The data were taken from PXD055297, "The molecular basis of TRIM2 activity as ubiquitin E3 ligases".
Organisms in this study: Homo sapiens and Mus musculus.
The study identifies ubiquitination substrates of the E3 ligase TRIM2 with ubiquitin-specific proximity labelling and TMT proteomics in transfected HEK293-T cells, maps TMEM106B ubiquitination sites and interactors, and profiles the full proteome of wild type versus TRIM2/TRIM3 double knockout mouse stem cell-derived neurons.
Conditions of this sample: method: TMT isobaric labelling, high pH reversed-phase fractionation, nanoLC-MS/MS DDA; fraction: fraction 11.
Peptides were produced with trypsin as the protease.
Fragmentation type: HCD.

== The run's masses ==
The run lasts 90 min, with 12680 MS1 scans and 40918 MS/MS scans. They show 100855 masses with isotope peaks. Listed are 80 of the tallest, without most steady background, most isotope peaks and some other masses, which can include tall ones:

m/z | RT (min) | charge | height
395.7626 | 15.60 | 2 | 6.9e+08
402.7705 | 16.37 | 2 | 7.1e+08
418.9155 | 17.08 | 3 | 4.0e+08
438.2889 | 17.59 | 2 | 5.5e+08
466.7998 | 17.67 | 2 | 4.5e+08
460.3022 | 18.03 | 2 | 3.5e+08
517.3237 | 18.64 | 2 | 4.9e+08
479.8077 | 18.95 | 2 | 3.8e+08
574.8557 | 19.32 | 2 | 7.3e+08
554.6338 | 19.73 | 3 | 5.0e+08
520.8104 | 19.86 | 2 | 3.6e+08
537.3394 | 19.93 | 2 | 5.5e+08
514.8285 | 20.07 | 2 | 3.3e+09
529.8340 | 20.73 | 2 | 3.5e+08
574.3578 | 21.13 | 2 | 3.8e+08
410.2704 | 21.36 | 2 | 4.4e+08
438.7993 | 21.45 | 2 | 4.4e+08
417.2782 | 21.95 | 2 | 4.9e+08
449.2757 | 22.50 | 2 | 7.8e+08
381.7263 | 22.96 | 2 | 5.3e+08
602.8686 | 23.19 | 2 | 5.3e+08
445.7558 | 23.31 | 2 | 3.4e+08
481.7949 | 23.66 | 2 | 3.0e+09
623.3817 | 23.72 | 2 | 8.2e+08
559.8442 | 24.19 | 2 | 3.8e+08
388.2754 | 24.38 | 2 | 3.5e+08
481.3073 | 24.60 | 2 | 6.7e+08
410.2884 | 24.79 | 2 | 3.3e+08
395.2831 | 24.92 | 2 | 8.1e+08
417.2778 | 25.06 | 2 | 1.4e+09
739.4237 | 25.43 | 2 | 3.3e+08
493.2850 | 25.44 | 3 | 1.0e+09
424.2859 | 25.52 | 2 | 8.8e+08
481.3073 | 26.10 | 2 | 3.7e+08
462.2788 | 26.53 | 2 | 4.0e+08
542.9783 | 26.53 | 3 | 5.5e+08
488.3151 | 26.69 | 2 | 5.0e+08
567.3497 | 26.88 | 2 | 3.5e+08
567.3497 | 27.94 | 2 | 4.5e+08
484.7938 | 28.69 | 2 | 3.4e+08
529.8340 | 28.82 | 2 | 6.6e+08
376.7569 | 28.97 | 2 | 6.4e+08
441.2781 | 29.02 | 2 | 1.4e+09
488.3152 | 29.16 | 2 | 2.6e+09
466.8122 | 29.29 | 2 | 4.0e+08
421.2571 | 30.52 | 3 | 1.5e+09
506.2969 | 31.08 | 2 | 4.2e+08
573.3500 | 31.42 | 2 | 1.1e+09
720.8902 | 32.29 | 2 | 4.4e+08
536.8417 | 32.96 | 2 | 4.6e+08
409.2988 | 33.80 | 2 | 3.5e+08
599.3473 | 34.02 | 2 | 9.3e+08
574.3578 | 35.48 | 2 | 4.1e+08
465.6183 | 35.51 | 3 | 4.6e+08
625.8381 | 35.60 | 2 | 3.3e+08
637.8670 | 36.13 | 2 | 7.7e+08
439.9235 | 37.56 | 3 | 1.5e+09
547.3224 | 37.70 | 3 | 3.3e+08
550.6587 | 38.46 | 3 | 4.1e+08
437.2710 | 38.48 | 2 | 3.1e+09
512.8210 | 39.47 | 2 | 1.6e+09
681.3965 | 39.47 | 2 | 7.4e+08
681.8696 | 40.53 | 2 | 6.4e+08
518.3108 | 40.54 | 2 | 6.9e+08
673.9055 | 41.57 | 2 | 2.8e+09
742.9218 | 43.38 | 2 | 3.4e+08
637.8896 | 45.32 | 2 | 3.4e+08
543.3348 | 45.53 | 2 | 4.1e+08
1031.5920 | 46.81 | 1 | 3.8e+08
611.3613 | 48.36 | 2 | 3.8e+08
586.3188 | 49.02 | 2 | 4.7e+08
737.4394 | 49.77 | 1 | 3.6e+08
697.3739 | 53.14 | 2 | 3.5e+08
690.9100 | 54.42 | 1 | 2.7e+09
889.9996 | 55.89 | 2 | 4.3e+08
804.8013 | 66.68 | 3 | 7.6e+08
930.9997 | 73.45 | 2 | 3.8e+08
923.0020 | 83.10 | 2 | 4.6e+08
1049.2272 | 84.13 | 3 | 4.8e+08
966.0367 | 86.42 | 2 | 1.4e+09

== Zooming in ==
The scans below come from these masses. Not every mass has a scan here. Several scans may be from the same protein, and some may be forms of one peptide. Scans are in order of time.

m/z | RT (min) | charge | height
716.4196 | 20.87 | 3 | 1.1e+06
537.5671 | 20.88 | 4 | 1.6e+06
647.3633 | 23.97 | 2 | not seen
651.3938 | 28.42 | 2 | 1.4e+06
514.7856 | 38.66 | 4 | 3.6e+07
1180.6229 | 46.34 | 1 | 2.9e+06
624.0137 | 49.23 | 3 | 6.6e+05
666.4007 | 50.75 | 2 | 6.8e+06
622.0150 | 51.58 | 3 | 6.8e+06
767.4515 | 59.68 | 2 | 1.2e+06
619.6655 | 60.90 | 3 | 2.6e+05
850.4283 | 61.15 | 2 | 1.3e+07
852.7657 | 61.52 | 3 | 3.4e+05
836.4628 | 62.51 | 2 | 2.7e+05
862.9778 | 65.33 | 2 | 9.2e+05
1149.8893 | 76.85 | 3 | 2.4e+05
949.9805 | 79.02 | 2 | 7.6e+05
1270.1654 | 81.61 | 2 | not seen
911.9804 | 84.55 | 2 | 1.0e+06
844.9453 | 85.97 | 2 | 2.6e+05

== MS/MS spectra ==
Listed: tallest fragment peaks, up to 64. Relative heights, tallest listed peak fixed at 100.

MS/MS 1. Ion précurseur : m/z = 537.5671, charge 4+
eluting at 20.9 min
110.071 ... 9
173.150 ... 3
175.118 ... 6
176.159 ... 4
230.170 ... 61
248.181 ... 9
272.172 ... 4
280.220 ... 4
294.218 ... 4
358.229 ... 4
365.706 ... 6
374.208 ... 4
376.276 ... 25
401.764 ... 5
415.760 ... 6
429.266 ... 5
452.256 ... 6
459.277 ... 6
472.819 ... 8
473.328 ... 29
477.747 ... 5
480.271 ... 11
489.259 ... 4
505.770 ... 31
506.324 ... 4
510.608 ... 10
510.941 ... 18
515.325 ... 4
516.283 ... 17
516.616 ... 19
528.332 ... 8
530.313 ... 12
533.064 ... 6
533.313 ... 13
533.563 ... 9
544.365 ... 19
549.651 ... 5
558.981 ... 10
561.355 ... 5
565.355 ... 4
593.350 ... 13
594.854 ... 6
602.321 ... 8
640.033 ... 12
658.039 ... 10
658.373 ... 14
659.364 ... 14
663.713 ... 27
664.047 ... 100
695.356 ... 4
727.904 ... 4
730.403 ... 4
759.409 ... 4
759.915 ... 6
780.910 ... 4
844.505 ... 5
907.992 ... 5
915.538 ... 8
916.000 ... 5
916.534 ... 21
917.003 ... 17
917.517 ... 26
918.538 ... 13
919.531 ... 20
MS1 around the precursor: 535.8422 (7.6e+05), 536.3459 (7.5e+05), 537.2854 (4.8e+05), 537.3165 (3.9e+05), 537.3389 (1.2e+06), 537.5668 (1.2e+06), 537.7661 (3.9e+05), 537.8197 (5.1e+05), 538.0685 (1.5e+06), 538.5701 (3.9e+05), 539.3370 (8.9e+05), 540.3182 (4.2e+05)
Peptide call: (+229.16)-K(+229.16)NEEDENK(+229.16)PK(+229.16)
Posterior probability: 98%
Assignments:
110.071 ... 9 n/a
173.150 ... 3 n/a
175.118 ... 6 n/a
176.159 ... 4 n/a
230.170 ... 61 tag ion
248.181 ... 9 n/a
272.172 ... 4 n/a
280.220 ... 4 n/a
294.218 ... 4 b1(2+)
358.229 ... 4 n/a
365.706 ... 6 n/a
374.208 ... 4 n/a
376.276 ... 25 y1
401.764 ... 5 n/a
415.760 ... 6 b3(2+)
429.266 ... 5 n/a
452.256 ... 6 n/a
459.277 ... 6 n/a
472.819 ... 8 y4(2+)
473.328 ... 29 y2
477.747 ... 5 n/a
480.271 ... 11 n/a
489.259 ... 4 n/a
505.770 ... 31 n/a
506.324 ... 4 n/a
510.608 ... 10 n/a
510.941 ... 18 n/a
515.325 ... 4 n/a
516.283 ... 17 n/a
516.616 ... 19 n/a
528.332 ... 8 y5-18(2+)
530.313 ... 12 n/a
533.064 ... 6 p-18(4+)
533.313 ... 13 p-17(4+)
533.563 ... 9 p-17(4+) isotope
544.365 ... 19 n/a
549.651 ... 5 n/a
558.981 ... 10 b8(3+)
561.355 ... 5 n/a
565.355 ... 4 n/a
593.350 ... 13 n/a
594.854 ... 6 y6(2+)
602.321 ... 8 b6(2+)
640.033 ... 12 n/a
658.039 ... 10 n/a
658.373 ... 14 n/a
659.364 ... 14 n/a
663.713 ... 27 n/a
664.047 ... 100 n/a
695.356 ... 4 n/a
727.904 ... 4 n/a
730.403 ... 4 n/a
759.409 ... 4 n/a
759.915 ... 6 n/a
780.910 ... 4 y9(2+)
844.505 ... 5 n/a
907.992 ... 5 n/a
915.538 ... 8 n/a
916.000 ... 5 n/a
916.534 ... 21 n/a
917.003 ... 17 n/a
917.517 ... 26 n/a
918.538 ... 13 n/a
919.531 ... 20 n/a

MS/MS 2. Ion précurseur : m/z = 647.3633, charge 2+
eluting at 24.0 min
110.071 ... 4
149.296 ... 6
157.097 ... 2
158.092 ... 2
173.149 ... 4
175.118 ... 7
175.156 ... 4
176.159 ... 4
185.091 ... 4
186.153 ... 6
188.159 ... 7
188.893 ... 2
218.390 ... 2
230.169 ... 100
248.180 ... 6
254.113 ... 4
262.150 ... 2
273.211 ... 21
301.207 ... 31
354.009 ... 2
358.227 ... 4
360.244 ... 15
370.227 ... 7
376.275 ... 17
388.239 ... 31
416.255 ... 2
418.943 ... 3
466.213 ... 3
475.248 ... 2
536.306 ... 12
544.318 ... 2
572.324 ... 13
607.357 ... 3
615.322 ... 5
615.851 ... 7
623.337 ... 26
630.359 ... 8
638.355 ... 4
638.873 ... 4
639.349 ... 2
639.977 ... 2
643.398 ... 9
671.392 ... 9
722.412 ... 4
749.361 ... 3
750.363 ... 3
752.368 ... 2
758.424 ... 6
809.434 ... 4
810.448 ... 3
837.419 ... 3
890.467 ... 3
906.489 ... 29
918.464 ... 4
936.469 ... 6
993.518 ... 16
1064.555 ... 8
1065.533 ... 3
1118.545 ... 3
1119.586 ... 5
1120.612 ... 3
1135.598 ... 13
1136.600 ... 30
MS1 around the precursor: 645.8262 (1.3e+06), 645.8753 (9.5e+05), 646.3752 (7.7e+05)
Peptide call: (+229.16)-ASPSVSC(+57.02)K(+229.16)
Posterior probability: 99%
Assignments:
110.071 ... 4 n/a
149.296 ... 6 n/a
157.097 ... 2 internal SP-28
158.092 ... 2 n/a
173.149 ... 4 n/a
175.118 ... 7 n/a
175.156 ... 4 n/a
176.159 ... 4 n/a
185.091 ... 4 internal SP
186.153 ... 6 n/a
188.159 ... 7 n/a
188.893 ... 2 n/a
218.390 ... 2 n/a
230.169 ... 100 tag ion
248.180 ... 6 n/a
254.113 ... 4 n/a
262.150 ... 2 n/a
273.211 ... 21 a1
301.207 ... 31 b1
354.009 ... 2 n/a
358.227 ... 4 n/a
360.244 ... 15 a2
370.227 ... 7 b2-18
376.275 ... 17 y1
388.239 ... 31 b2
416.255 ... 2 n/a
418.943 ... 3 n/a
466.213 ... 3 n/a
475.248 ... 2 n/a
536.306 ... 12 y2
544.318 ... 2 n/a
572.324 ... 13 b4
607.357 ... 3 n/a
615.322 ... 5 n/a
615.851 ... 7 n/a
623.337 ... 26 y3
630.359 ... 8 n/a
638.355 ... 4 p-18(2+)
638.873 ... 4 n/a
639.349 ... 2 n/a
639.977 ... 2 n/a
643.398 ... 9 a5
671.392 ... 9 b5
722.412 ... 4 y4
749.361 ... 3 n/a
750.363 ... 3 n/a
752.368 ... 2 n/a
758.424 ... 6 b6
809.434 ... 4 y5
810.448 ... 3 n/a
837.419 ... 3 n/a
890.467 ... 3 n/a
906.489 ... 29 y6
918.464 ... 4 n/a
936.469 ... 6 n/a
993.518 ... 16 y7
1064.555 ... 8 n/a
1065.533 ... 3 n/a
1118.545 ... 3 n/a
1119.586 ... 5 n/a
1120.612 ... 3 n/a
1135.598 ... 13 n/a
1136.600 ... 30 n/a

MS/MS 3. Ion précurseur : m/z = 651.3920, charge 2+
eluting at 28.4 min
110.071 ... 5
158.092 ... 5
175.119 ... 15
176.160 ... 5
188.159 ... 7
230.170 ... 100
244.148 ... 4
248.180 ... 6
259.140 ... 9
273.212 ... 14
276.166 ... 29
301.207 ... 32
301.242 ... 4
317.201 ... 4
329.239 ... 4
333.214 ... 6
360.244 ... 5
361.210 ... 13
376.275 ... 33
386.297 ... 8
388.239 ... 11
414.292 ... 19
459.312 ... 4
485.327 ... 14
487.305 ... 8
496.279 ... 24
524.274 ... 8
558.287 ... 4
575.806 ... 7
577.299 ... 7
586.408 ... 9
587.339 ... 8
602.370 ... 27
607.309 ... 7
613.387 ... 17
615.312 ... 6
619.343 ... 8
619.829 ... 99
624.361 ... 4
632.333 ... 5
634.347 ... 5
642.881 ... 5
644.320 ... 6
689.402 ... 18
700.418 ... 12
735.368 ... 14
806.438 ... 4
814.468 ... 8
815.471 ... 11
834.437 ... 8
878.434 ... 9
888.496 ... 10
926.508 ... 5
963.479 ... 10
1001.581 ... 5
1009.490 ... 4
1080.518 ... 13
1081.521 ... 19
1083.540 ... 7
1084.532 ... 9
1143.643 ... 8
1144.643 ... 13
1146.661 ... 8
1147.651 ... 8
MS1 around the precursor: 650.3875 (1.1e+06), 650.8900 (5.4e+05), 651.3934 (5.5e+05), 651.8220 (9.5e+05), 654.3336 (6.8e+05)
Peptide call: (+229.16)-AIAQSPEK(+229.16)
Posterior probability: 99%
Assignments:
110.071 ... 5 n/a
158.092 ... 5 n/a
175.119 ... 15 n/a
176.160 ... 5 n/a
188.159 ... 7 n/a
230.170 ... 100 tag ion
244.148 ... 4 n/a
248.180 ... 6 n/a
259.140 ... 9 n/a
273.212 ... 14 a1
276.166 ... 29 n/a
301.207 ... 32 b1
301.242 ... 4 n/a
317.201 ... 4 n/a
329.239 ... 4 n/a
333.214 ... 6 n/a
360.244 ... 5 n/a
361.210 ... 13 n/a
376.275 ... 33 y1
386.297 ... 8 a2
388.239 ... 11 n/a
414.292 ... 19 b2
459.312 ... 4 n/a
485.327 ... 14 b3
487.305 ... 8 y2-18
496.279 ... 24 n/a
524.274 ... 8 n/a
558.287 ... 4 n/a
575.806 ... 7 n/a
577.299 ... 7 n/a
586.408 ... 9 n/a
587.339 ... 8 n/a
602.370 ... 27 y3
607.309 ... 7 n/a
613.387 ... 17 b4
615.312 ... 6 n/a
619.343 ... 8 n/a
619.829 ... 99 n/a
624.361 ... 4 n/a
632.333 ... 5 n/a
634.347 ... 5 n/a
642.881 ... 5 p-17(2+)
644.320 ... 6 n/a
689.402 ... 18 y4
700.418 ... 12 b5
735.368 ... 14 n/a
806.438 ... 4 n/a
814.468 ... 8 n/a
815.471 ... 11 n/a
834.437 ... 8 n/a
878.434 ... 9 n/a
888.496 ... 10 y6
926.508 ... 5 b7
963.479 ... 10 n/a
1001.581 ... 5 y7
1009.490 ... 4 n/a
1080.518 ... 13 n/a
1081.521 ... 19 n/a
1083.540 ... 7 n/a
1084.532 ... 9 n/a
1143.643 ... 8 n/a
1144.643 ... 13 n/a
1146.661 ... 8 n/a
1147.651 ... 8 n/a

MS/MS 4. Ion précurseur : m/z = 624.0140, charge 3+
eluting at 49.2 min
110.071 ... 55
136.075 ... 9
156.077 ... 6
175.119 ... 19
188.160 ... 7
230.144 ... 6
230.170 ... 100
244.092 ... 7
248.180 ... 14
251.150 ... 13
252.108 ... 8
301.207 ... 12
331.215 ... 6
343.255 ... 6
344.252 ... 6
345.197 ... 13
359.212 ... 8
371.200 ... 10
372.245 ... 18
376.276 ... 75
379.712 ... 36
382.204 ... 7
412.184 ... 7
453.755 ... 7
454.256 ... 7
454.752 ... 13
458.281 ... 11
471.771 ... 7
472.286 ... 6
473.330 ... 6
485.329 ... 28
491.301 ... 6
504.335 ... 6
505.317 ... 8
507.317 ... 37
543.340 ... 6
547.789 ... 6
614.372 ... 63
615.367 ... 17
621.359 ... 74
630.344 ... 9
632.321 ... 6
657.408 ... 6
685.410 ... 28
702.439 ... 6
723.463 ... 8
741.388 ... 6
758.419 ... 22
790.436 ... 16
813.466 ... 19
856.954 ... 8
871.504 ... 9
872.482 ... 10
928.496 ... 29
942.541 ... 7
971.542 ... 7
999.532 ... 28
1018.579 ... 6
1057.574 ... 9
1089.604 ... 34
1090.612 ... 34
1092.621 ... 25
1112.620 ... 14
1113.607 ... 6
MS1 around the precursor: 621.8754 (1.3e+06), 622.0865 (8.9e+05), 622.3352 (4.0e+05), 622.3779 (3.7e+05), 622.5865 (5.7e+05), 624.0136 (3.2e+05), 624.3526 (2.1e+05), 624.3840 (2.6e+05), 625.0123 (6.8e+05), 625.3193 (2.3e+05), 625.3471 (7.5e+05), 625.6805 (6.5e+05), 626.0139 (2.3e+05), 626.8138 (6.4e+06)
Peptide call: (+229.16)-AALEAQN(+0.98)ALHNMK(+229.16)
Posterior probability: 99%
Assignments:
110.071 ... 55 immonium H
136.075 ... 9 n/a
156.077 ... 6 n/a
175.119 ... 19 n/a
188.160 ... 7 n/a
230.144 ... 6 n/a
230.170 ... 100 tag ion
244.092 ... 7 internal QN(+0.98)
248.180 ... 14 n/a
251.150 ... 13 internal LH
252.108 ... 8 internal HN
301.207 ... 12 b1
331.215 ... 6 n/a
343.255 ... 6 n/a
344.252 ... 6 a2
345.197 ... 13 n/a
359.212 ... 8 n/a
371.200 ... 10 y4-17(2+)
372.245 ... 18 b2
376.276 ... 75 y1
379.712 ... 36 y4(2+)
382.204 ... 7 n/a
412.184 ... 7 n/a
453.755 ... 7 n/a
454.256 ... 7 n/a
454.752 ... 13 n/a
458.281 ... 11 n/a
471.771 ... 7 y6(2+)
472.286 ... 6 n/a
473.330 ... 6 n/a
485.329 ... 28 b3
491.301 ... 6 n/a
504.335 ... 6 n/a
505.317 ... 8 n/a
507.317 ... 37 y2
543.340 ... 6 n/a
547.789 ... 6 n/a
614.372 ... 63 b4
615.367 ... 17 n/a
621.359 ... 74 y3
630.344 ... 9 n/a
632.321 ... 6 n/a
657.408 ... 6 n/a
685.410 ... 28 b5
702.439 ... 6 n/a
723.463 ... 8 n/a
741.388 ... 6 y4-17
758.419 ... 22 y4
790.436 ... 16 n/a
813.466 ... 19 b6
856.954 ... 8 n/a
871.504 ... 9 y5
872.482 ... 10 n/a
928.496 ... 29 b7
942.541 ... 7 y6
971.542 ... 7 a8
999.532 ... 28 b8
1018.579 ... 6 n/a
1057.574 ... 9 y7
1089.604 ... 34 n/a
1090.612 ... 34 n/a
1092.621 ... 25 n/a
1112.620 ... 14 b9
1113.607 ... 6 n/a

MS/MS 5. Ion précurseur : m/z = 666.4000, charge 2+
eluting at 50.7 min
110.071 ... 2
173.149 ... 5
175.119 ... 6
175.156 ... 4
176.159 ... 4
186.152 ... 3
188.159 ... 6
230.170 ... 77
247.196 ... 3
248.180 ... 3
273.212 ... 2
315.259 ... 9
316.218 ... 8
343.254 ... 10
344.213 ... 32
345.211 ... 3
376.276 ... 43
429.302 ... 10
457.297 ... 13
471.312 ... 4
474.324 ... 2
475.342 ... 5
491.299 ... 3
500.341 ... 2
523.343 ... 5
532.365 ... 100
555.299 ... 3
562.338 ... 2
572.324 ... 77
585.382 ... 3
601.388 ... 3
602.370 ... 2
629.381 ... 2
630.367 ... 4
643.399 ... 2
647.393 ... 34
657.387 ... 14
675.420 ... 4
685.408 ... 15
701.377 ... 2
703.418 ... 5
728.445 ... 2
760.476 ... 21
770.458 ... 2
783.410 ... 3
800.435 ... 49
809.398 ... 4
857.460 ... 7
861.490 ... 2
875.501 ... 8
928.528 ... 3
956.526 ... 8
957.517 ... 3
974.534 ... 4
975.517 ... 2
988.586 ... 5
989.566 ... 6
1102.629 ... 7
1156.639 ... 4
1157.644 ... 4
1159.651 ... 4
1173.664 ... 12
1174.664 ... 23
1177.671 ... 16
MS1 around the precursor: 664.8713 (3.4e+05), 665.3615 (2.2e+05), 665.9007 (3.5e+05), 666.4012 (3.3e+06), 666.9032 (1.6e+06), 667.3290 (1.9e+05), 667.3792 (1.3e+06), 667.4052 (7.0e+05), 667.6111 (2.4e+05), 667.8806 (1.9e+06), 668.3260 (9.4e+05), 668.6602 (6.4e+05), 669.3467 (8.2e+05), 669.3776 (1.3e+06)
Peptide call: (+229.16)-NLDIN(+0.98)GVK(+229.16)
Posterior probability: 99%
Assignments:
110.071 ... 2 n/a
173.149 ... 5 n/a
175.119 ... 6 n/a
175.156 ... 4 n/a
176.159 ... 4 n/a
186.152 ... 3 n/a
188.159 ... 6 n/a
230.170 ... 77 tag ion
247.196 ... 3 n/a
248.180 ... 3 n/a
273.212 ... 2 n/a
315.259 ... 9 n/a
316.218 ... 8 a1
343.254 ... 10 n/a
344.213 ... 32 b1
345.211 ... 3 n/a
376.276 ... 43 y1
429.302 ... 10 a2
457.297 ... 13 b2
471.312 ... 4 n/a
474.324 ... 2 n/a
475.342 ... 5 y2
491.299 ... 3 n/a
500.341 ... 2 n/a
523.343 ... 5 n/a
532.365 ... 100 y3
555.299 ... 3 b3-17
562.338 ... 2 n/a
572.324 ... 77 b3
585.382 ... 3 n/a
601.388 ... 3 n/a
602.370 ... 2 n/a
629.381 ... 2 y4-18
630.367 ... 4 y4-17
643.399 ... 2 n/a
647.393 ... 34 y4
657.387 ... 14 n/a
675.420 ... 4 n/a
685.408 ... 15 b4
701.377 ... 2 n/a
703.418 ... 5 n/a
728.445 ... 2 n/a
760.476 ... 21 y5
770.458 ... 2 n/a
783.410 ... 3 b5-17
800.435 ... 49 b5
809.398 ... 4 n/a
857.460 ... 7 b6
861.490 ... 2 n/a
875.501 ... 8 y6
928.528 ... 3 a7
956.526 ... 8 b7
957.517 ... 3 n/a
974.534 ... 4 n/a
975.517 ... 2 n/a
988.586 ... 5 y7
989.566 ... 6 n/a
1102.629 ... 7 n/a
1156.639 ... 4 n/a
1157.644 ... 4 n/a
1159.651 ... 4 n/a
1173.664 ... 12 n/a
1174.664 ... 23 n/a
1177.671 ... 16 n/a

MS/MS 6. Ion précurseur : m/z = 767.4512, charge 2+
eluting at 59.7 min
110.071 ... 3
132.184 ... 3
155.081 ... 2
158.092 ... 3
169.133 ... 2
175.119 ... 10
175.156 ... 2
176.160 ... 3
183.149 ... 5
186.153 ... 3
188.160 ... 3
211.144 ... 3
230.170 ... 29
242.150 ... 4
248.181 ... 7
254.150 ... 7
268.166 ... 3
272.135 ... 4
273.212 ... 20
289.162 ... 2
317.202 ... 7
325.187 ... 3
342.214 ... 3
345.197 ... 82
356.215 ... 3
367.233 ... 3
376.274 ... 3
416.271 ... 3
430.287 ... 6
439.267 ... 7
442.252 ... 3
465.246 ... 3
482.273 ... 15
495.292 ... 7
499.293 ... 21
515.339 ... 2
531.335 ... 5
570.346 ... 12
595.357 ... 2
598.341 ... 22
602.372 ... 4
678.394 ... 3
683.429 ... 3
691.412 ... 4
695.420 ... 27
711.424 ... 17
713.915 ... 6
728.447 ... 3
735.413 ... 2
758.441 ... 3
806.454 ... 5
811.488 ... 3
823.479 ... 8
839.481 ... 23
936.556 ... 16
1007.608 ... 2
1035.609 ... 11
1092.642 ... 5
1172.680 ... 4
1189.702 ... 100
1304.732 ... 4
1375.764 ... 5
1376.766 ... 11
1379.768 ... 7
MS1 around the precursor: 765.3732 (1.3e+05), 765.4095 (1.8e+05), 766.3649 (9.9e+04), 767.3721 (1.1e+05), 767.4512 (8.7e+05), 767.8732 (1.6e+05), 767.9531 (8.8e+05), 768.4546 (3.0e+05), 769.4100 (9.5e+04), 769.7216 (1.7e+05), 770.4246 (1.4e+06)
Peptide call: (+229.16)-DPGVLQPVPLGGR
Posterior probability: 99%
Assignments:
110.071 ... 3 n/a
132.184 ... 3 n/a
155.081 ... 2 internal PG
158.092 ... 3 y1-17
169.133 ... 2 n/a
175.119 ... 10 y1
175.156 ... 2 n/a
176.160 ... 3 n/a
183.149 ... 5 internal PL-28
186.153 ... 3 n/a
188.160 ... 3 n/a
211.144 ... 3 internal PL
230.170 ... 29 tag ion
242.150 ... 4 internal LQ
248.181 ... 7 n/a
254.150 ... 7 internal PGV
268.166 ... 3 internal PLG
272.135 ... 4 y3-17
273.212 ... 20 n/a
289.162 ... 2 y3
317.202 ... 7 a1
325.187 ... 3 internal QPV
342.214 ... 3 n/a
345.197 ... 82 b1
356.215 ... 3 n/a
367.233 ... 3 internal PGVL
376.274 ... 3 n/a
416.271 ... 3 n/a
430.287 ... 6 n/a
439.267 ... 7 n/a
442.252 ... 3 b2
465.246 ... 3 n/a
482.273 ... 15 y5-17
495.292 ... 7 internal PGVLQ
499.293 ... 21 y5
515.339 ... 2 n/a
531.335 ... 5 n/a
570.346 ... 12 a4
595.357 ... 2 y12(2+)
598.341 ... 22 b4
602.372 ... 4 n/a
678.394 ... 3 y7-17
683.429 ... 3 a5
691.412 ... 4 n/a
695.420 ... 27 y7
711.424 ... 17 b5
713.915 ... 6 n/a
728.447 ... 3 n/a
735.413 ... 2 n/a
758.441 ... 3 p-18(2+)
806.454 ... 5 y8-17
811.488 ... 3 a6
823.479 ... 8 y8
839.481 ... 23 b6
936.556 ... 16 y9
1007.608 ... 2 a8
1035.609 ... 11 b8
1092.642 ... 5 y11
1172.680 ... 4 y12-17
1189.702 ... 100 y12
1304.732 ... 4 n/a
1375.764 ... 5 n/a
1376.766 ... 11 n/a
1379.768 ... 7 n/a

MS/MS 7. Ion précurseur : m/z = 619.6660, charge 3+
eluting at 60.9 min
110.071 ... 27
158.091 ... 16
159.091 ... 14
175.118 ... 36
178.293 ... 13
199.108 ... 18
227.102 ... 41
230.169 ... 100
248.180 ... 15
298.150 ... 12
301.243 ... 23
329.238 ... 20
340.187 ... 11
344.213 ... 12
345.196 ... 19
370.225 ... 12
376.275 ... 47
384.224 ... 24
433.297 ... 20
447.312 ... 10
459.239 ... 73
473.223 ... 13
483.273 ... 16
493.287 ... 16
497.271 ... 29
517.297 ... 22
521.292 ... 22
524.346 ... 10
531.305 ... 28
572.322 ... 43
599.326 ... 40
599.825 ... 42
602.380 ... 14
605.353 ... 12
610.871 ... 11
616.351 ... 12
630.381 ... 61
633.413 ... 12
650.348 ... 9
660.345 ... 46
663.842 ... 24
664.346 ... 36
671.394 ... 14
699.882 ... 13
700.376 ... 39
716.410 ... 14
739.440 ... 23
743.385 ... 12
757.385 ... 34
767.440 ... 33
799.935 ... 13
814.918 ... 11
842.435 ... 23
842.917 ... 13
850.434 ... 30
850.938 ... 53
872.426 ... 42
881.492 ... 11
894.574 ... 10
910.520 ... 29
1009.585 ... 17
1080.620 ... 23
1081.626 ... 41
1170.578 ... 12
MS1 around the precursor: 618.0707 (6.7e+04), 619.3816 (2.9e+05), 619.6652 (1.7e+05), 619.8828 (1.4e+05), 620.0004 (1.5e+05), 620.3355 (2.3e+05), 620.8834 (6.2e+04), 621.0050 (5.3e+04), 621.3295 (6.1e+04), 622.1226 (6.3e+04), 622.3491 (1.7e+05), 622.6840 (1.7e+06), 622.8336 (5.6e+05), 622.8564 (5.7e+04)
Peptide call: (+229.16)-NDIVSARPDEWLGR
Posterior probability: 99%
Assignments:
110.071 ... 27 n/a
158.091 ... 16 y1-17
159.091 ... 14 immonium W
175.118 ... 36 y1
178.293 ... 13 n/a
199.108 ... 18 n/a
227.102 ... 41 n/a
230.169 ... 100 tag ion
248.180 ... 15 n/a
298.150 ... 12 n/a
301.243 ... 23 n/a
329.238 ... 20 n/a
340.187 ... 11 n/a
344.213 ... 12 b1
345.196 ... 19 n/a
370.225 ... 12 n/a
376.275 ... 47 n/a
384.224 ... 24 n/a
433.297 ... 20 n/a
447.312 ... 10 n/a
459.239 ... 73 b2
473.223 ... 13 n/a
483.273 ... 16 n/a
493.287 ... 16 b7(2+)
497.271 ... 29 n/a
517.297 ... 22 n/a
521.292 ... 22 n/a
524.346 ... 10 n/a
531.305 ... 28 y4
572.322 ... 43 b3
599.326 ... 40 b9(2+)
599.825 ... 42 b9(2+) isotope
602.380 ... 14 n/a
605.353 ... 12 n/a
610.871 ... 11 n/a
616.351 ... 12 n/a
630.381 ... 61 n/a
633.413 ... 12 n/a
650.348 ... 9 n/a
660.345 ... 46 y5
663.842 ... 24 b10(2+)
664.346 ... 36 b10(2+) isotope
671.394 ... 14 b4
699.882 ... 13 y12(2+)
700.376 ... 39 n/a
716.410 ... 14 n/a
739.440 ... 23 n/a
743.385 ... 12 n/a
757.385 ... 34 y13(2+)
767.440 ... 33 n/a
799.935 ... 13 n/a
814.918 ... 11 n/a
842.435 ... 23 n/a
842.917 ... 13 n/a
850.434 ... 30 n/a
850.938 ... 53 n/a
872.426 ... 42 y7
881.492 ... 11 n/a
894.574 ... 10 n/a
910.520 ... 29 n/a
1009.585 ... 17 n/a
1080.620 ... 23 n/a
1081.626 ... 41 n/a
1170.578 ... 12 n/a

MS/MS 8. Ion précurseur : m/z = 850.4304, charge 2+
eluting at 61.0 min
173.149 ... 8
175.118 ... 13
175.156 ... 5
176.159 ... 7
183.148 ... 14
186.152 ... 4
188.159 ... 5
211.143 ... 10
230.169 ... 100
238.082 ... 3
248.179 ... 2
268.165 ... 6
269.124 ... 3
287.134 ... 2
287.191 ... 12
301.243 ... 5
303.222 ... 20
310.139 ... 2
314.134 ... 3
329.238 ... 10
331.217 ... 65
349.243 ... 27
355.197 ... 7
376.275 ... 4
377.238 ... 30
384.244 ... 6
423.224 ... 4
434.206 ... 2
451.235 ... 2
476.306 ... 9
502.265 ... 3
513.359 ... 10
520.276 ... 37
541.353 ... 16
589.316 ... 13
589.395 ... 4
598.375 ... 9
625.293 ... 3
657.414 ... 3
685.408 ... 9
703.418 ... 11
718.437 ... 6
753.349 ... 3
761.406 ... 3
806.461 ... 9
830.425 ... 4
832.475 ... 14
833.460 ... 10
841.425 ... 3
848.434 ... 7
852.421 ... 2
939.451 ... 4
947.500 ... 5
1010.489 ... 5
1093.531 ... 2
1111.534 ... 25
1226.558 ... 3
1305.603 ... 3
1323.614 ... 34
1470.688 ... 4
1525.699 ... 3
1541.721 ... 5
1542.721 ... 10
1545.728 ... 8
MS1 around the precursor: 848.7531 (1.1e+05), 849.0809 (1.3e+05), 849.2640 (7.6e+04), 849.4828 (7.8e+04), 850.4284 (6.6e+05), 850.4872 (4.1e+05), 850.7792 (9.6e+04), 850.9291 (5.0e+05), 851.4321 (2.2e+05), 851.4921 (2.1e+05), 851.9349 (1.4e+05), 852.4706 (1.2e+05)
Peptide call: (+229.16)-FPDTASVQSSFER
Posterior probability: 99%
Assignments:
173.149 ... 8 n/a
175.118 ... 13 y1
175.156 ... 5 n/a
176.159 ... 7 n/a
183.148 ... 14 n/a
186.152 ... 4 n/a
188.159 ... 5 n/a
211.143 ... 10 n/a
230.169 ... 100 tag ion
238.082 ... 3 n/a
248.179 ... 2 n/a
268.165 ... 6 n/a
269.124 ... 3 n/a
287.134 ... 2 y2-17
287.191 ... 12 n/a
301.243 ... 5 n/a
303.222 ... 20 n/a
310.139 ... 2 n/a
314.134 ... 3 internal PDT
329.238 ... 10 n/a
331.217 ... 65 n/a
349.243 ... 27 a1
355.197 ... 7 n/a
376.275 ... 4 n/a
377.238 ... 30 b1
384.244 ... 6 n/a
423.224 ... 4 n/a
434.206 ... 2 y3-17
451.235 ... 2 y3
476.306 ... 9 n/a
502.265 ... 3 n/a
513.359 ... 10 n/a
520.276 ... 37 n/a
541.353 ... 16 n/a
589.316 ... 13 b3
589.395 ... 4 n/a
598.375 ... 9 n/a
625.293 ... 3 y5
657.414 ... 3 n/a
685.408 ... 9 n/a
703.418 ... 11 n/a
718.437 ... 6 n/a
753.349 ... 3 y6
761.406 ... 3 b5
806.461 ... 9 n/a
830.425 ... 4 b6-18
832.475 ... 14 n/a
833.460 ... 10 n/a
841.425 ... 3 p-18(2+)
848.434 ... 7 b6
852.421 ... 2 y7
939.451 ... 4 y8
947.500 ... 5 b7
1010.489 ... 5 y9
1093.531 ... 2 y10-18
1111.534 ... 25 y10
1226.558 ... 3 y11
1305.603 ... 3 y12-18
1323.614 ... 34 y12
1470.688 ... 4 n/a
1525.699 ... 3 n/a
1541.721 ... 5 n/a
1542.721 ... 10 n/a
1545.728 ... 8 n/a

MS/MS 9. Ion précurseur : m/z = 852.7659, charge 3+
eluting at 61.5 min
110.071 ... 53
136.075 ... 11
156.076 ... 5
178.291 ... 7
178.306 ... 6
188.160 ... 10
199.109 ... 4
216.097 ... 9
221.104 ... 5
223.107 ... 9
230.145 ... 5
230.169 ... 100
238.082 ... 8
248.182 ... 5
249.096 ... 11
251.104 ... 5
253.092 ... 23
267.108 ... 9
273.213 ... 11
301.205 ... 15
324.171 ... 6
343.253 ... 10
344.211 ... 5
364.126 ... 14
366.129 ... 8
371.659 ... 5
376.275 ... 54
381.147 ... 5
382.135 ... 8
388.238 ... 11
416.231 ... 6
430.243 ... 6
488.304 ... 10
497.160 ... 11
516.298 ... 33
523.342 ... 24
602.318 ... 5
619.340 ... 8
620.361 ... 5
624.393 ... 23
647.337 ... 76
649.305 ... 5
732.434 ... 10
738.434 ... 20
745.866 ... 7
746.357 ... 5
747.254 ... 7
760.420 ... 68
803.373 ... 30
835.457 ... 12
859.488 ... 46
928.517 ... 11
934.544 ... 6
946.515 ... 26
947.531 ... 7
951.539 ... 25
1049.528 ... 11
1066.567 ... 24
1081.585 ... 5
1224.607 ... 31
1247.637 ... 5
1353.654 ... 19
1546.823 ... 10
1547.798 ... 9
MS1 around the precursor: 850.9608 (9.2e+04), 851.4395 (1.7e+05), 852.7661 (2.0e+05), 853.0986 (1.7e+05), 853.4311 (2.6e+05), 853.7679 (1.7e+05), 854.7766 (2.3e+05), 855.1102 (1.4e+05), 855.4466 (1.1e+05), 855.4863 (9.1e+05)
Peptide call: (+229.16)-ASQMIVSYDEHDVNNTFK(+229.16)
Posterior probability: 99%
Assignments:
110.071 ... 53 immonium H
136.075 ... 11 immonium Y
156.076 ... 5 n/a
178.291 ... 7 n/a
178.306 ... 6 n/a
188.160 ... 10 n/a
199.109 ... 4 n/a
216.097 ... 9 internal SQ
221.104 ... 5 n/a
223.107 ... 9 internal SY-28
230.145 ... 5 n/a
230.169 ... 100 tag ion
238.082 ... 8 n/a
248.182 ... 5 n/a
249.096 ... 11 internal EH-18
251.104 ... 5 internal SY
253.092 ... 23 internal HD
267.108 ... 9 internal EH
273.213 ... 11 a1
301.205 ... 15 b1
324.171 ... 6 n/a
343.253 ... 10 n/a
344.211 ... 5 n/a
364.126 ... 14 internal DEH-18
366.129 ... 8 internal SYD
371.659 ... 5 n/a
376.275 ... 54 y1
381.147 ... 5 n/a
382.135 ... 8 internal DEH
388.238 ... 11 b2
416.231 ... 6 n/a
430.243 ... 6 n/a
488.304 ... 10 a3
497.160 ... 11 internal DEHD
516.298 ... 33 b3
523.342 ... 24 y2
602.318 ... 5 y8(2+)
619.340 ... 8 a4
620.361 ... 5 n/a
624.393 ... 23 y3
647.337 ... 76 b4
649.305 ... 5 n/a
732.434 ... 10 n/a
738.434 ... 20 y4
745.866 ... 7 b11(2+)
746.357 ... 5 n/a
747.254 ... 7 n/a
760.420 ... 68 b5
803.373 ... 30 b12(2+)
835.457 ... 12 y5-17
859.488 ... 46 b6
928.517 ... 11 b7-18
934.544 ... 6 n/a
946.515 ... 26 b7
947.531 ... 7 n/a
951.539 ... 25 y6
1049.528 ... 11 n/a
1066.567 ... 24 y7
1081.585 ... 5 n/a
1224.607 ... 31 b9
1247.637 ... 5 n/a
1353.654 ... 19 b10
1546.823 ... 10 n/a
1547.798 ... 9 n/a

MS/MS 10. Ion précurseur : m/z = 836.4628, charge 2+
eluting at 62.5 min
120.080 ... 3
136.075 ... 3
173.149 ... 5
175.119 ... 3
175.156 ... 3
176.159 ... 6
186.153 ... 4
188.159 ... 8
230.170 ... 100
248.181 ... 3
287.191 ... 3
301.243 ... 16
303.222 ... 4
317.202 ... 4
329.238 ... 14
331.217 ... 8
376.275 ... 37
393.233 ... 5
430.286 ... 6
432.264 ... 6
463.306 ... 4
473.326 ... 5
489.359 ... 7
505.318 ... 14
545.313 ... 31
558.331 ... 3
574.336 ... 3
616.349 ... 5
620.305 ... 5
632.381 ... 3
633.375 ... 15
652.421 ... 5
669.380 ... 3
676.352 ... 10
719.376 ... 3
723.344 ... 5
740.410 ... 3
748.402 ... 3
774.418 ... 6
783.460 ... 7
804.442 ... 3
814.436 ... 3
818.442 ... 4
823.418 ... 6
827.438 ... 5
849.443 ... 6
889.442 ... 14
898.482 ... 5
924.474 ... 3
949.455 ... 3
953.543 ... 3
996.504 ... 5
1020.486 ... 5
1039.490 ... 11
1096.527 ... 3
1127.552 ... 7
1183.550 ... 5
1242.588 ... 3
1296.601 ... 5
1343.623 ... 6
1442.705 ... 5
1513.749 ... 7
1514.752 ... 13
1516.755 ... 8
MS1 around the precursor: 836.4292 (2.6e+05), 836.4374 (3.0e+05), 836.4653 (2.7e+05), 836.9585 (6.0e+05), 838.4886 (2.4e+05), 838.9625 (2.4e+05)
Peptide call: (+229.16)-SSSEVTEFISK(+229.16)
Posterior probability: 90%
Assignments:
120.080 ... 3 immonium F
136.075 ... 3 n/a
173.149 ... 5 n/a
175.119 ... 3 n/a
175.156 ... 3 n/a
176.159 ... 6 n/a
186.153 ... 4 n/a
188.159 ... 8 n/a
230.170 ... 100 tag ion
248.181 ... 3 n/a
287.191 ... 3 n/a
301.243 ... 16 n/a
303.222 ... 4 n/a
317.202 ... 4 b1
329.238 ... 14 n/a
331.217 ... 8 n/a
376.275 ... 37 y1
393.233 ... 5 n/a
430.286 ... 6 n/a
432.264 ... 6 n/a
463.306 ... 4 y2
473.326 ... 5 n/a
489.359 ... 7 n/a
505.318 ... 14 n/a
545.313 ... 31 n/a
558.331 ... 3 n/a
574.336 ... 3 n/a
616.349 ... 5 n/a
620.305 ... 5 b4
632.381 ... 3 n/a
633.375 ... 15 n/a
652.421 ... 5 n/a
669.380 ... 3 n/a
676.352 ... 10 n/a
719.376 ... 3 b5
723.344 ... 5 n/a
740.410 ... 3 n/a
748.402 ... 3 n/a
774.418 ... 6 n/a
783.460 ... 7 n/a
804.442 ... 3 n/a
814.436 ... 3 n/a
818.442 ... 4 n/a
823.418 ... 6 n/a
827.438 ... 5 n/a
849.443 ... 6 n/a
889.442 ... 14 n/a
898.482 ... 5 n/a
924.474 ... 3 n/a
949.455 ... 3 b7
953.543 ... 3 y6
996.504 ... 5 n/a
1020.486 ... 5 n/a
1039.490 ... 11 n/a
1096.527 ... 3 b8
1127.552 ... 7 n/a
1183.550 ... 5 n/a
1242.588 ... 3 n/a
1296.601 ... 5 n/a
1343.623 ... 6 n/a
1442.705 ... 5 n/a
1513.749 ... 7 n/a
1514.752 ... 13 n/a
1516.755 ... 8 n/a
Further peaks fit a co-eluting peptide: (+229.16)-VTDMFTDQEK(+229.16) (2+), giving b2 430.286, y2 505.318, b3 545.313, y3 633.375, b4 676.352, y4 748.402, b5 823.418, y5 849.443, b7 1039.490, y7 1127.552, y8 1242.588, y9 1343.623

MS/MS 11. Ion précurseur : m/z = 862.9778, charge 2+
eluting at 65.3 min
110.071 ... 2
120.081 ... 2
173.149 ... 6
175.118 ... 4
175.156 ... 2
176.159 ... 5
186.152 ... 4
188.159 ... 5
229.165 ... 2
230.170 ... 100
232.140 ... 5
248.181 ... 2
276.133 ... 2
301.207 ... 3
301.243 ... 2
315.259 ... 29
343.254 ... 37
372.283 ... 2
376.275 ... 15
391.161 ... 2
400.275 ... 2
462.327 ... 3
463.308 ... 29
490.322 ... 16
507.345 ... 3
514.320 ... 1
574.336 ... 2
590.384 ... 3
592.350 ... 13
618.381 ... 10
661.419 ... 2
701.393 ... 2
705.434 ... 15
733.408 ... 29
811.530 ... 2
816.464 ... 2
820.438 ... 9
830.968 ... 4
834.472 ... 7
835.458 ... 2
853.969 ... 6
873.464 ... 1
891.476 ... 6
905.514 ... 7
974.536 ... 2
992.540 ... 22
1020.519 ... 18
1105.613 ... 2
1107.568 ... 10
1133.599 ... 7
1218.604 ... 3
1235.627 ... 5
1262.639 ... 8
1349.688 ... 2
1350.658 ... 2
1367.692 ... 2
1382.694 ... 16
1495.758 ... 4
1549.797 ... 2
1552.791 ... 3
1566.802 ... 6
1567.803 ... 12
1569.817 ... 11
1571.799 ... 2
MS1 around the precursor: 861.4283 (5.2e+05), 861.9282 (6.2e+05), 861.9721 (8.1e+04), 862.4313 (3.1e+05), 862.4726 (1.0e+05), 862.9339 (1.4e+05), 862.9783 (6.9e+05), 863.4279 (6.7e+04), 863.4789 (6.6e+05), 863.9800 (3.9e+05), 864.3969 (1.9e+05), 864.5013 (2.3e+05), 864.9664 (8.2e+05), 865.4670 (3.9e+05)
Peptide call: (+229.16)-IFQDSAELESK(+229.16)
Posterior probability: 99%
Assignments:
110.071 ... 2 n/a
120.081 ... 2 immonium F
173.149 ... 6 n/a
175.118 ... 4 n/a
175.156 ... 2 n/a
176.159 ... 5 n/a
186.152 ... 4 n/a
188.159 ... 5 n/a
229.165 ... 2 n/a
230.170 ... 100 tag ion
232.140 ... 5 n/a
248.181 ... 2 n/a
276.133 ... 2 internal FQ
301.207 ... 3 n/a
301.243 ... 2 n/a
315.259 ... 29 a1
343.254 ... 37 b1
372.283 ... 2 n/a
376.275 ... 15 y1
391.161 ... 2 internal FQD
400.275 ... 2 n/a
462.327 ... 3 a2
463.308 ... 29 y2
490.322 ... 16 b2
507.345 ... 3 n/a
514.320 ... 1 n/a
574.336 ... 2 y3-18
590.384 ... 3 a3
592.350 ... 13 y3
618.381 ... 10 b3
661.419 ... 2 n/a
701.393 ... 2 n/a
705.434 ... 15 y4
733.408 ... 29 b4
811.530 ... 2 n/a
816.464 ... 2 y5-18
820.438 ... 9 b5
830.968 ... 4 n/a
834.472 ... 7 y5
835.458 ... 2 n/a
853.969 ... 6 p-18(2+)
873.464 ... 1 b6-18
891.476 ... 6 b6
905.514 ... 7 y6
974.536 ... 2 y7-18
992.540 ... 22 y7
1020.519 ... 18 b7
1105.613 ... 2 a8
1107.568 ... 10 y8
1133.599 ... 7 b8
1218.604 ... 3 y9-17
1235.627 ... 5 y9
1262.639 ... 8 b9
1349.688 ... 2 b10
1350.658 ... 2 n/a
1367.692 ... 2 n/a
1382.694 ... 16 y10
1495.758 ... 4 n/a
1549.797 ... 2 n/a
1552.791 ... 3 n/a
1566.802 ... 6 n/a
1567.803 ... 12 n/a
1569.817 ... 11 n/a
1571.799 ... 2 n/a

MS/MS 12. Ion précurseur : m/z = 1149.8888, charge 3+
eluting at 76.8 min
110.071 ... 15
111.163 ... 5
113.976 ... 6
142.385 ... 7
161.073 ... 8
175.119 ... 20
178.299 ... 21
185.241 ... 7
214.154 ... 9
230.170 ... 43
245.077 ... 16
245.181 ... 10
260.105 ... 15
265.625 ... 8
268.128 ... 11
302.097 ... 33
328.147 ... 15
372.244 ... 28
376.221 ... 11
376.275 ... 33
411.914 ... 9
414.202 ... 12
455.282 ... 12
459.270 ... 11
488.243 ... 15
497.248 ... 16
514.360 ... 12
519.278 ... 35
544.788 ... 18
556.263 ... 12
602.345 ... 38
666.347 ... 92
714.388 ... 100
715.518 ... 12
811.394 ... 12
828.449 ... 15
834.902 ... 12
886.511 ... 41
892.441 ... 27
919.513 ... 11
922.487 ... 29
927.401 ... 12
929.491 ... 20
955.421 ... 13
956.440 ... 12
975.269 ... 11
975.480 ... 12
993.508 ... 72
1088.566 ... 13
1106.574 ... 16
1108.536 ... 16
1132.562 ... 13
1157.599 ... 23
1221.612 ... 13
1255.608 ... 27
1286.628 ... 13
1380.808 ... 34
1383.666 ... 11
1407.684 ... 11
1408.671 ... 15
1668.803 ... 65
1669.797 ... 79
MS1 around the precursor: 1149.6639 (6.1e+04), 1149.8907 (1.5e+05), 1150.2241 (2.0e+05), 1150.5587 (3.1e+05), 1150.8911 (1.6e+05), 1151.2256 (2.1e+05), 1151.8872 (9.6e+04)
Peptide call: (+229.16)-AAM(+15.99)FPETLDEGMQIPSTQFDAAHPTNVQR
Posterior probability: 99%
Assignments:
110.071 ... 15 immonium H
111.163 ... 5 n/a
113.976 ... 6 n/a
142.385 ... 7 n/a
161.073 ... 8 n/a
175.119 ... 20 y1
178.299 ... 21 n/a
185.241 ... 7 n/a
214.154 ... 9 n/a
230.170 ... 43 tag ion
245.077 ... 16 internal DE
245.181 ... 10 n/a
260.105 ... 15 internal MQ
265.625 ... 8 n/a
268.128 ... 11 n/a
302.097 ... 33 internal DEG
328.147 ... 15 n/a
372.244 ... 28 b2
376.221 ... 11 n/a
376.275 ... 33 n/a
411.914 ... 9 n/a
414.202 ... 12 n/a
455.282 ... 12 b3-64
459.270 ... 11 n/a
488.243 ... 15 n/a
497.248 ... 16 n/a
514.360 ... 12 n/a
519.278 ... 35 b3
544.788 ... 18 n/a
556.263 ... 12 internal PETLD
602.345 ... 38 b4-64
666.347 ... 92 b4
714.388 ... 100 y6
715.518 ... 12 n/a
811.394 ... 12 n/a
828.449 ... 15 n/a
834.902 ... 12 y15(2+)
886.511 ... 41 n/a
892.441 ... 27 b6
919.513 ... 11 n/a
922.487 ... 29 y8
927.401 ... 12 n/a
929.491 ... 20 b7-64
955.421 ... 13 n/a
956.440 ... 12 n/a
975.269 ... 11 n/a
975.480 ... 12 b7-18
993.508 ... 72 n/a
1088.566 ... 13 b8-18
1106.574 ... 16 b8
1108.536 ... 16 y10
1132.562 ... 13 n/a
1157.599 ... 23 b9-64
1221.612 ... 13 b9
1255.608 ... 27 y11
1286.628 ... 13 n/a
1380.808 ... 34 n/a
1383.666 ... 11 y12
1407.684 ... 11 b11
1408.671 ... 15 n/a
1668.803 ... 65 y15
1669.797 ... 79 y15 isotope

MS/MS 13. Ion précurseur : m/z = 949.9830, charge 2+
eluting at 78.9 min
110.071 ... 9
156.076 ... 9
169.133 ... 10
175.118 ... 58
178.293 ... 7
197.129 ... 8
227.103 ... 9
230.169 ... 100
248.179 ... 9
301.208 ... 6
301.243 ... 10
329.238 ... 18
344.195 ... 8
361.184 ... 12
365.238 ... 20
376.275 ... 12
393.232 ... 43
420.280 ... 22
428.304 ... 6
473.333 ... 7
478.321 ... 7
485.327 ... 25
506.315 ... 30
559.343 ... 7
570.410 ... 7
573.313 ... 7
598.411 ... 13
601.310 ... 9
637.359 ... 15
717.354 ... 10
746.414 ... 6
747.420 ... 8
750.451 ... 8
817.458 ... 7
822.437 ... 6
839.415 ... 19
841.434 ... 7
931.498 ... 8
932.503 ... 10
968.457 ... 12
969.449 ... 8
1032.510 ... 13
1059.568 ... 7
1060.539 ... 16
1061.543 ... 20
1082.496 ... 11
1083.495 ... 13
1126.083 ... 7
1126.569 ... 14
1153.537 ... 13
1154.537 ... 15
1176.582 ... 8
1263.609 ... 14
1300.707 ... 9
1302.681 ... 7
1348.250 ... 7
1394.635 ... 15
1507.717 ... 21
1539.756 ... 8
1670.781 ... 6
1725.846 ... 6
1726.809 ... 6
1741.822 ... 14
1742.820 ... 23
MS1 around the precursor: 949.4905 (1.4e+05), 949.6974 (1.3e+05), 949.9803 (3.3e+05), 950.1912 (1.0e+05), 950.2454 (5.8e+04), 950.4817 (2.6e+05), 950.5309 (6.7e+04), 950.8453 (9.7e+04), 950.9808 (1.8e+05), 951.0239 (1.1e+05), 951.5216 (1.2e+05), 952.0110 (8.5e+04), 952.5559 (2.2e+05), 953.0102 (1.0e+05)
Peptide call: (+229.16)-YLMSDENAPVFLDR
Posterior probability: 99%
Assignments:
110.071 ... 9 n/a
156.076 ... 9 n/a
169.133 ... 10 n/a
175.118 ... 58 y1
178.293 ... 7 n/a
197.129 ... 8 n/a
227.103 ... 9 n/a
230.169 ... 100 tag ion
248.179 ... 9 n/a
301.208 ... 6 n/a
301.243 ... 10 n/a
329.238 ... 18 n/a
344.195 ... 8 internal PVF
361.184 ... 12 n/a
365.238 ... 20 a1
376.275 ... 12 n/a
393.232 ... 43 b1
420.280 ... 22 n/a
428.304 ... 6 n/a
473.333 ... 7 n/a
478.321 ... 7 a2
485.327 ... 25 n/a
506.315 ... 30 b2
559.343 ... 7 n/a
570.410 ... 7 n/a
573.313 ... 7 n/a
598.411 ... 13 n/a
601.310 ... 9 n/a
637.359 ... 15 b3
717.354 ... 10 n/a
746.414 ... 6 y6
747.420 ... 8 n/a
750.451 ... 8 n/a
817.458 ... 7 y7
822.437 ... 6 n/a
839.415 ... 19 b5
841.434 ... 7 n/a
931.498 ... 8 y8
932.503 ... 10 n/a
968.457 ... 12 b6
969.449 ... 8 n/a
1032.510 ... 13 n/a
1059.568 ... 7 n/a
1060.539 ... 16 y9
1061.543 ... 20 y9 isotope
1082.496 ... 11 b7
1083.495 ... 13 b7 isotope
1126.083 ... 7 n/a
1126.569 ... 14 n/a
1153.537 ... 13 b8
1154.537 ... 15 b8 isotope
1176.582 ... 8 n/a
1263.609 ... 14 n/a
1300.707 ... 9 n/a
1302.681 ... 7 n/a
1348.250 ... 7 n/a
1394.635 ... 15 n/a
1507.717 ... 21 n/a
1539.756 ... 8 n/a
1670.781 ... 6 n/a
1725.846 ... 6 n/a
1726.809 ... 6 n/a
1741.822 ... 14 n/a
1742.820 ... 23 n/a

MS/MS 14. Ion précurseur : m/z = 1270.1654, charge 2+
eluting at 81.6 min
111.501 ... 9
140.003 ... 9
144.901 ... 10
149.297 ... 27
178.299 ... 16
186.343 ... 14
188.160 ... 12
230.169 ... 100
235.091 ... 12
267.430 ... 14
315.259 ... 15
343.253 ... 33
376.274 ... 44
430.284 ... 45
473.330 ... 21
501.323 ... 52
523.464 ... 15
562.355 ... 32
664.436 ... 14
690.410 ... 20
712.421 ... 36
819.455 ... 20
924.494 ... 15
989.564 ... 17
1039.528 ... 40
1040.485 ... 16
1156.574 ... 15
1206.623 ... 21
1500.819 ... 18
Peptide call: no confident match

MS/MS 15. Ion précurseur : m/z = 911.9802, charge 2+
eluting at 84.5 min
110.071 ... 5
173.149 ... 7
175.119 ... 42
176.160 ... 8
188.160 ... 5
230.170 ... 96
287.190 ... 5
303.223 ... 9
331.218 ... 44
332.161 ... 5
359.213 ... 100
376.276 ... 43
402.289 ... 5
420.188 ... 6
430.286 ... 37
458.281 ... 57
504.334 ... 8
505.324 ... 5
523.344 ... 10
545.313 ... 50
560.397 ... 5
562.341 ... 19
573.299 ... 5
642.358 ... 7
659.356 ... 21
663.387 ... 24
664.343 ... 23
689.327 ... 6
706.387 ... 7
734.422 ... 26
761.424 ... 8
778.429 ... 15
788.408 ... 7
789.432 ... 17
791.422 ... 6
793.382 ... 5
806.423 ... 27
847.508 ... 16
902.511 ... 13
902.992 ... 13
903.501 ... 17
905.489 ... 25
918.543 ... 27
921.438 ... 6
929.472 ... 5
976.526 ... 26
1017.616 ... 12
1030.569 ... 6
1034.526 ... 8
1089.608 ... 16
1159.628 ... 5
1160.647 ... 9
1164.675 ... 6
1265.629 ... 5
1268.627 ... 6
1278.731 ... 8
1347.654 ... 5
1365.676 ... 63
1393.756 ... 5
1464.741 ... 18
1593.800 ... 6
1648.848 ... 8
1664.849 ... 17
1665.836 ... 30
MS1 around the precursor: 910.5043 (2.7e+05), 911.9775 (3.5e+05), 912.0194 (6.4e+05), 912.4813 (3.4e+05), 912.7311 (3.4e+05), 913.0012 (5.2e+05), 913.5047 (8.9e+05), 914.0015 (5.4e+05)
Peptide call: (+229.16)-EVPSFLQEGAVFDR
Posterior probability: 99%
Assignments:
110.071 ... 5 n/a
173.149 ... 7 n/a
175.119 ... 42 y1
176.160 ... 8 n/a
188.160 ... 5 n/a
230.170 ... 96 tag ion
287.190 ... 5 n/a
303.223 ... 9 n/a
331.218 ... 44 a1
332.161 ... 5 internal PSF
359.213 ... 100 b1
376.276 ... 43 n/a
402.289 ... 5 n/a
420.188 ... 6 y3-17
430.286 ... 37 a2
458.281 ... 57 b2
504.334 ... 8 n/a
505.324 ... 5 n/a
523.344 ... 10 n/a
545.313 ... 50 n/a
560.397 ... 5 n/a
562.341 ... 19 n/a
573.299 ... 5 internal PSFLQ
642.358 ... 7 b4
659.356 ... 21 n/a
663.387 ... 24 n/a
664.343 ... 23 y6
689.327 ... 6 n/a
706.387 ... 7 n/a
734.422 ... 26 n/a
761.424 ... 8 n/a
778.429 ... 15 n/a
788.408 ... 7 n/a
789.432 ... 17 b5
791.422 ... 6 n/a
793.382 ... 5 y7
806.423 ... 27 n/a
847.508 ... 16 n/a
902.511 ... 13 b6
902.992 ... 13 n/a
903.501 ... 17 n/a
905.489 ... 25 n/a
918.543 ... 27 n/a
921.438 ... 6 y8
929.472 ... 5 n/a
976.526 ... 26 n/a
1017.616 ... 12 n/a
1030.569 ... 6 b7
1034.526 ... 8 y9
1089.608 ... 16 n/a
1159.628 ... 5 b8
1160.647 ... 9 n/a
1164.675 ... 6 n/a
1265.629 ... 5 n/a
1268.627 ... 6 y11
1278.731 ... 8 n/a
1347.654 ... 5 y12-18
1365.676 ... 63 y12
1393.756 ... 5 n/a
1464.741 ... 18 y13
1593.800 ... 6 n/a
1648.848 ... 8 b13
1664.849 ... 17 n/a
1665.836 ... 30 n/a

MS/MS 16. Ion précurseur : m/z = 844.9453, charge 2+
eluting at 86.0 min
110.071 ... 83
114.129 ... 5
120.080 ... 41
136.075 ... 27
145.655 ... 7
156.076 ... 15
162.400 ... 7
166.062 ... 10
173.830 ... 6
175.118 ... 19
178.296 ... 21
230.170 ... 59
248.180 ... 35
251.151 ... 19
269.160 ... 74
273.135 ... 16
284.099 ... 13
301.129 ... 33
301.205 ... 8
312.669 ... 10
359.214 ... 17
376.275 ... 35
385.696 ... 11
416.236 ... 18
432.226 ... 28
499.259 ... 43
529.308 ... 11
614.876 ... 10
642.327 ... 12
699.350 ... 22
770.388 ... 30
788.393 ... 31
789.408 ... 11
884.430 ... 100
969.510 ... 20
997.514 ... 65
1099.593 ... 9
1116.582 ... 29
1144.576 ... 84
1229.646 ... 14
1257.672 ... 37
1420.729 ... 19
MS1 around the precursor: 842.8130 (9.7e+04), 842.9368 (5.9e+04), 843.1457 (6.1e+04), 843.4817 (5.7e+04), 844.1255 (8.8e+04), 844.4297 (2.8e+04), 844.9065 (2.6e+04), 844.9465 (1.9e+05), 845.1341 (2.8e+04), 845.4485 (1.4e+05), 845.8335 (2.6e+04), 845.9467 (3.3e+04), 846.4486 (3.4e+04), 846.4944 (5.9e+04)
Peptide call: (+229.16)-EGPEGANLFIYHL
Posterior probability: 99%
Assignments:
110.071 ... 83 immonium H
114.129 ... 5 n/a
120.080 ... 41 immonium F
136.075 ... 27 immonium Y
145.655 ... 7 n/a
156.076 ... 15 n/a
162.400 ... 7 n/a
166.062 ... 10 n/a
173.830 ... 6 n/a
175.118 ... 19 n/a
178.296 ... 21 n/a
230.170 ... 59 tag ion
248.180 ... 35 n/a
251.151 ... 19 y2-18
269.160 ... 74 y2
273.135 ... 16 internal YH-28
284.099 ... 13 n/a
301.129 ... 33 internal YH
301.205 ... 8 n/a
312.669 ... 10 n/a
359.214 ... 17 b1
376.275 ... 35 n/a
385.696 ... 11 n/a
416.236 ... 18 b2
432.226 ... 28 y3
499.259 ... 43 n/a
529.308 ... 11 n/a
614.876 ... 10 n/a
642.327 ... 12 b4
699.350 ... 22 b5
770.388 ... 30 b6
788.393 ... 31 n/a
789.408 ... 11 n/a
884.430 ... 100 b7
969.510 ... 20 n/a
997.514 ... 65 b8
1099.593 ... 9 n/a
1116.582 ... 29 a9
1144.576 ... 84 b9
1229.646 ... 14 n/a
1257.672 ... 37 b10
1420.729 ... 19 b11

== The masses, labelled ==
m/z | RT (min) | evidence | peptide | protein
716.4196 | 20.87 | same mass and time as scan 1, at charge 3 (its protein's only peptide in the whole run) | (+229.16)-K(+229.16)NEEDENK(+229.16)PK(+229.16) | Kiaa0513 (rests on one peptide)
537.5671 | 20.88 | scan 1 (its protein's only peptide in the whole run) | (+229.16)-K(+229.16)NEEDENK(+229.16)PK(+229.16) | Kiaa0513 (rests on one peptide)
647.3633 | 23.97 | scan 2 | (+229.16)-ASPSVSC(+57.02)K(+229.16) | Znf609
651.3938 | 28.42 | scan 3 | (+229.16)-AIAQSPEK(+229.16) | Sltm
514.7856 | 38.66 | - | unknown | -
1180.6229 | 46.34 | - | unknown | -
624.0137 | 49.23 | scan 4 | (+229.16)-AALEAQN(+0.98)ALHNMK(+229.16) | Celf1
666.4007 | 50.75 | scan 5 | (+229.16)-NLDIN(+0.98)GVK(+229.16) | Sltm
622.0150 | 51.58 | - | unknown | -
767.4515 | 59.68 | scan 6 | (+229.16)-DPGVLQPVPLGGR | Znf609
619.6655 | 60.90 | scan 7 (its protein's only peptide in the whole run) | (+229.16)-NDIVSARPDEWLGR | Chpf (rests on one peptide)
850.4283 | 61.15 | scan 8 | (+229.16)-FPDTASVQSSFER | Sltm
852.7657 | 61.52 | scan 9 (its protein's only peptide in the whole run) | (+229.16)-ASQMIVSYDEHDVNNTFK(+229.16) | Rap1gap2 (rests on one peptide)
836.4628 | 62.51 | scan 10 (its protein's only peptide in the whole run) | (+229.16)-SSSEVTEFISK(+229.16) | Zcchc14 (rests on one peptide)
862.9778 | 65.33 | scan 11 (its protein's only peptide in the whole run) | (+229.16)-IFQDSAELESK(+229.16) | Rrm2 (rests on one peptide)
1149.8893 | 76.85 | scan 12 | (+229.16)-AAM(+15.99)FPETLDEGMQIPSTQFDAAHPTNVQR | Ctnnb1
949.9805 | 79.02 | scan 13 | (+229.16)-YLMSDENAPVFLDR | Plcb4
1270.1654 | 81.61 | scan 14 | unknown | -
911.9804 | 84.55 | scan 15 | (+229.16)-EVPSFLQEGAVFDR | Plcb4
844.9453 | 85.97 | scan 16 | (+229.16)-EGPEGANLFIYHL | Celf1 (or a close relative)

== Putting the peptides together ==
- Scans 2 and 6: 2 peptides of Zinc finger protein 609 (Znf609, Q8BZ47). These scans cover residues 182-194 and 1286-1293 of its 1413 residues.
- Scans 3, 5 and 8: 3 peptides of SAFB-like transcription modulator (Sltm, Q8CH25). These scans cover residues 38-45, 285-292 and 777-789 of its 1031 residues.
- Scans 4 and 16: 2 peptides of CUGBP Elav-like family member 1 (Celf1, P28659). These scans cover residues 71-83 and 396-408 of its 486 residues. 1 of the peptides could also come from a close relative.
- Scans 13 and 15: 2 peptides of 1-phosphatidylinositol 4,5-bisphosphate phosphodiesterase (Plcb4, Q91UZ1). These scans cover residues 12-25 and 295-308 of its 1175 residues.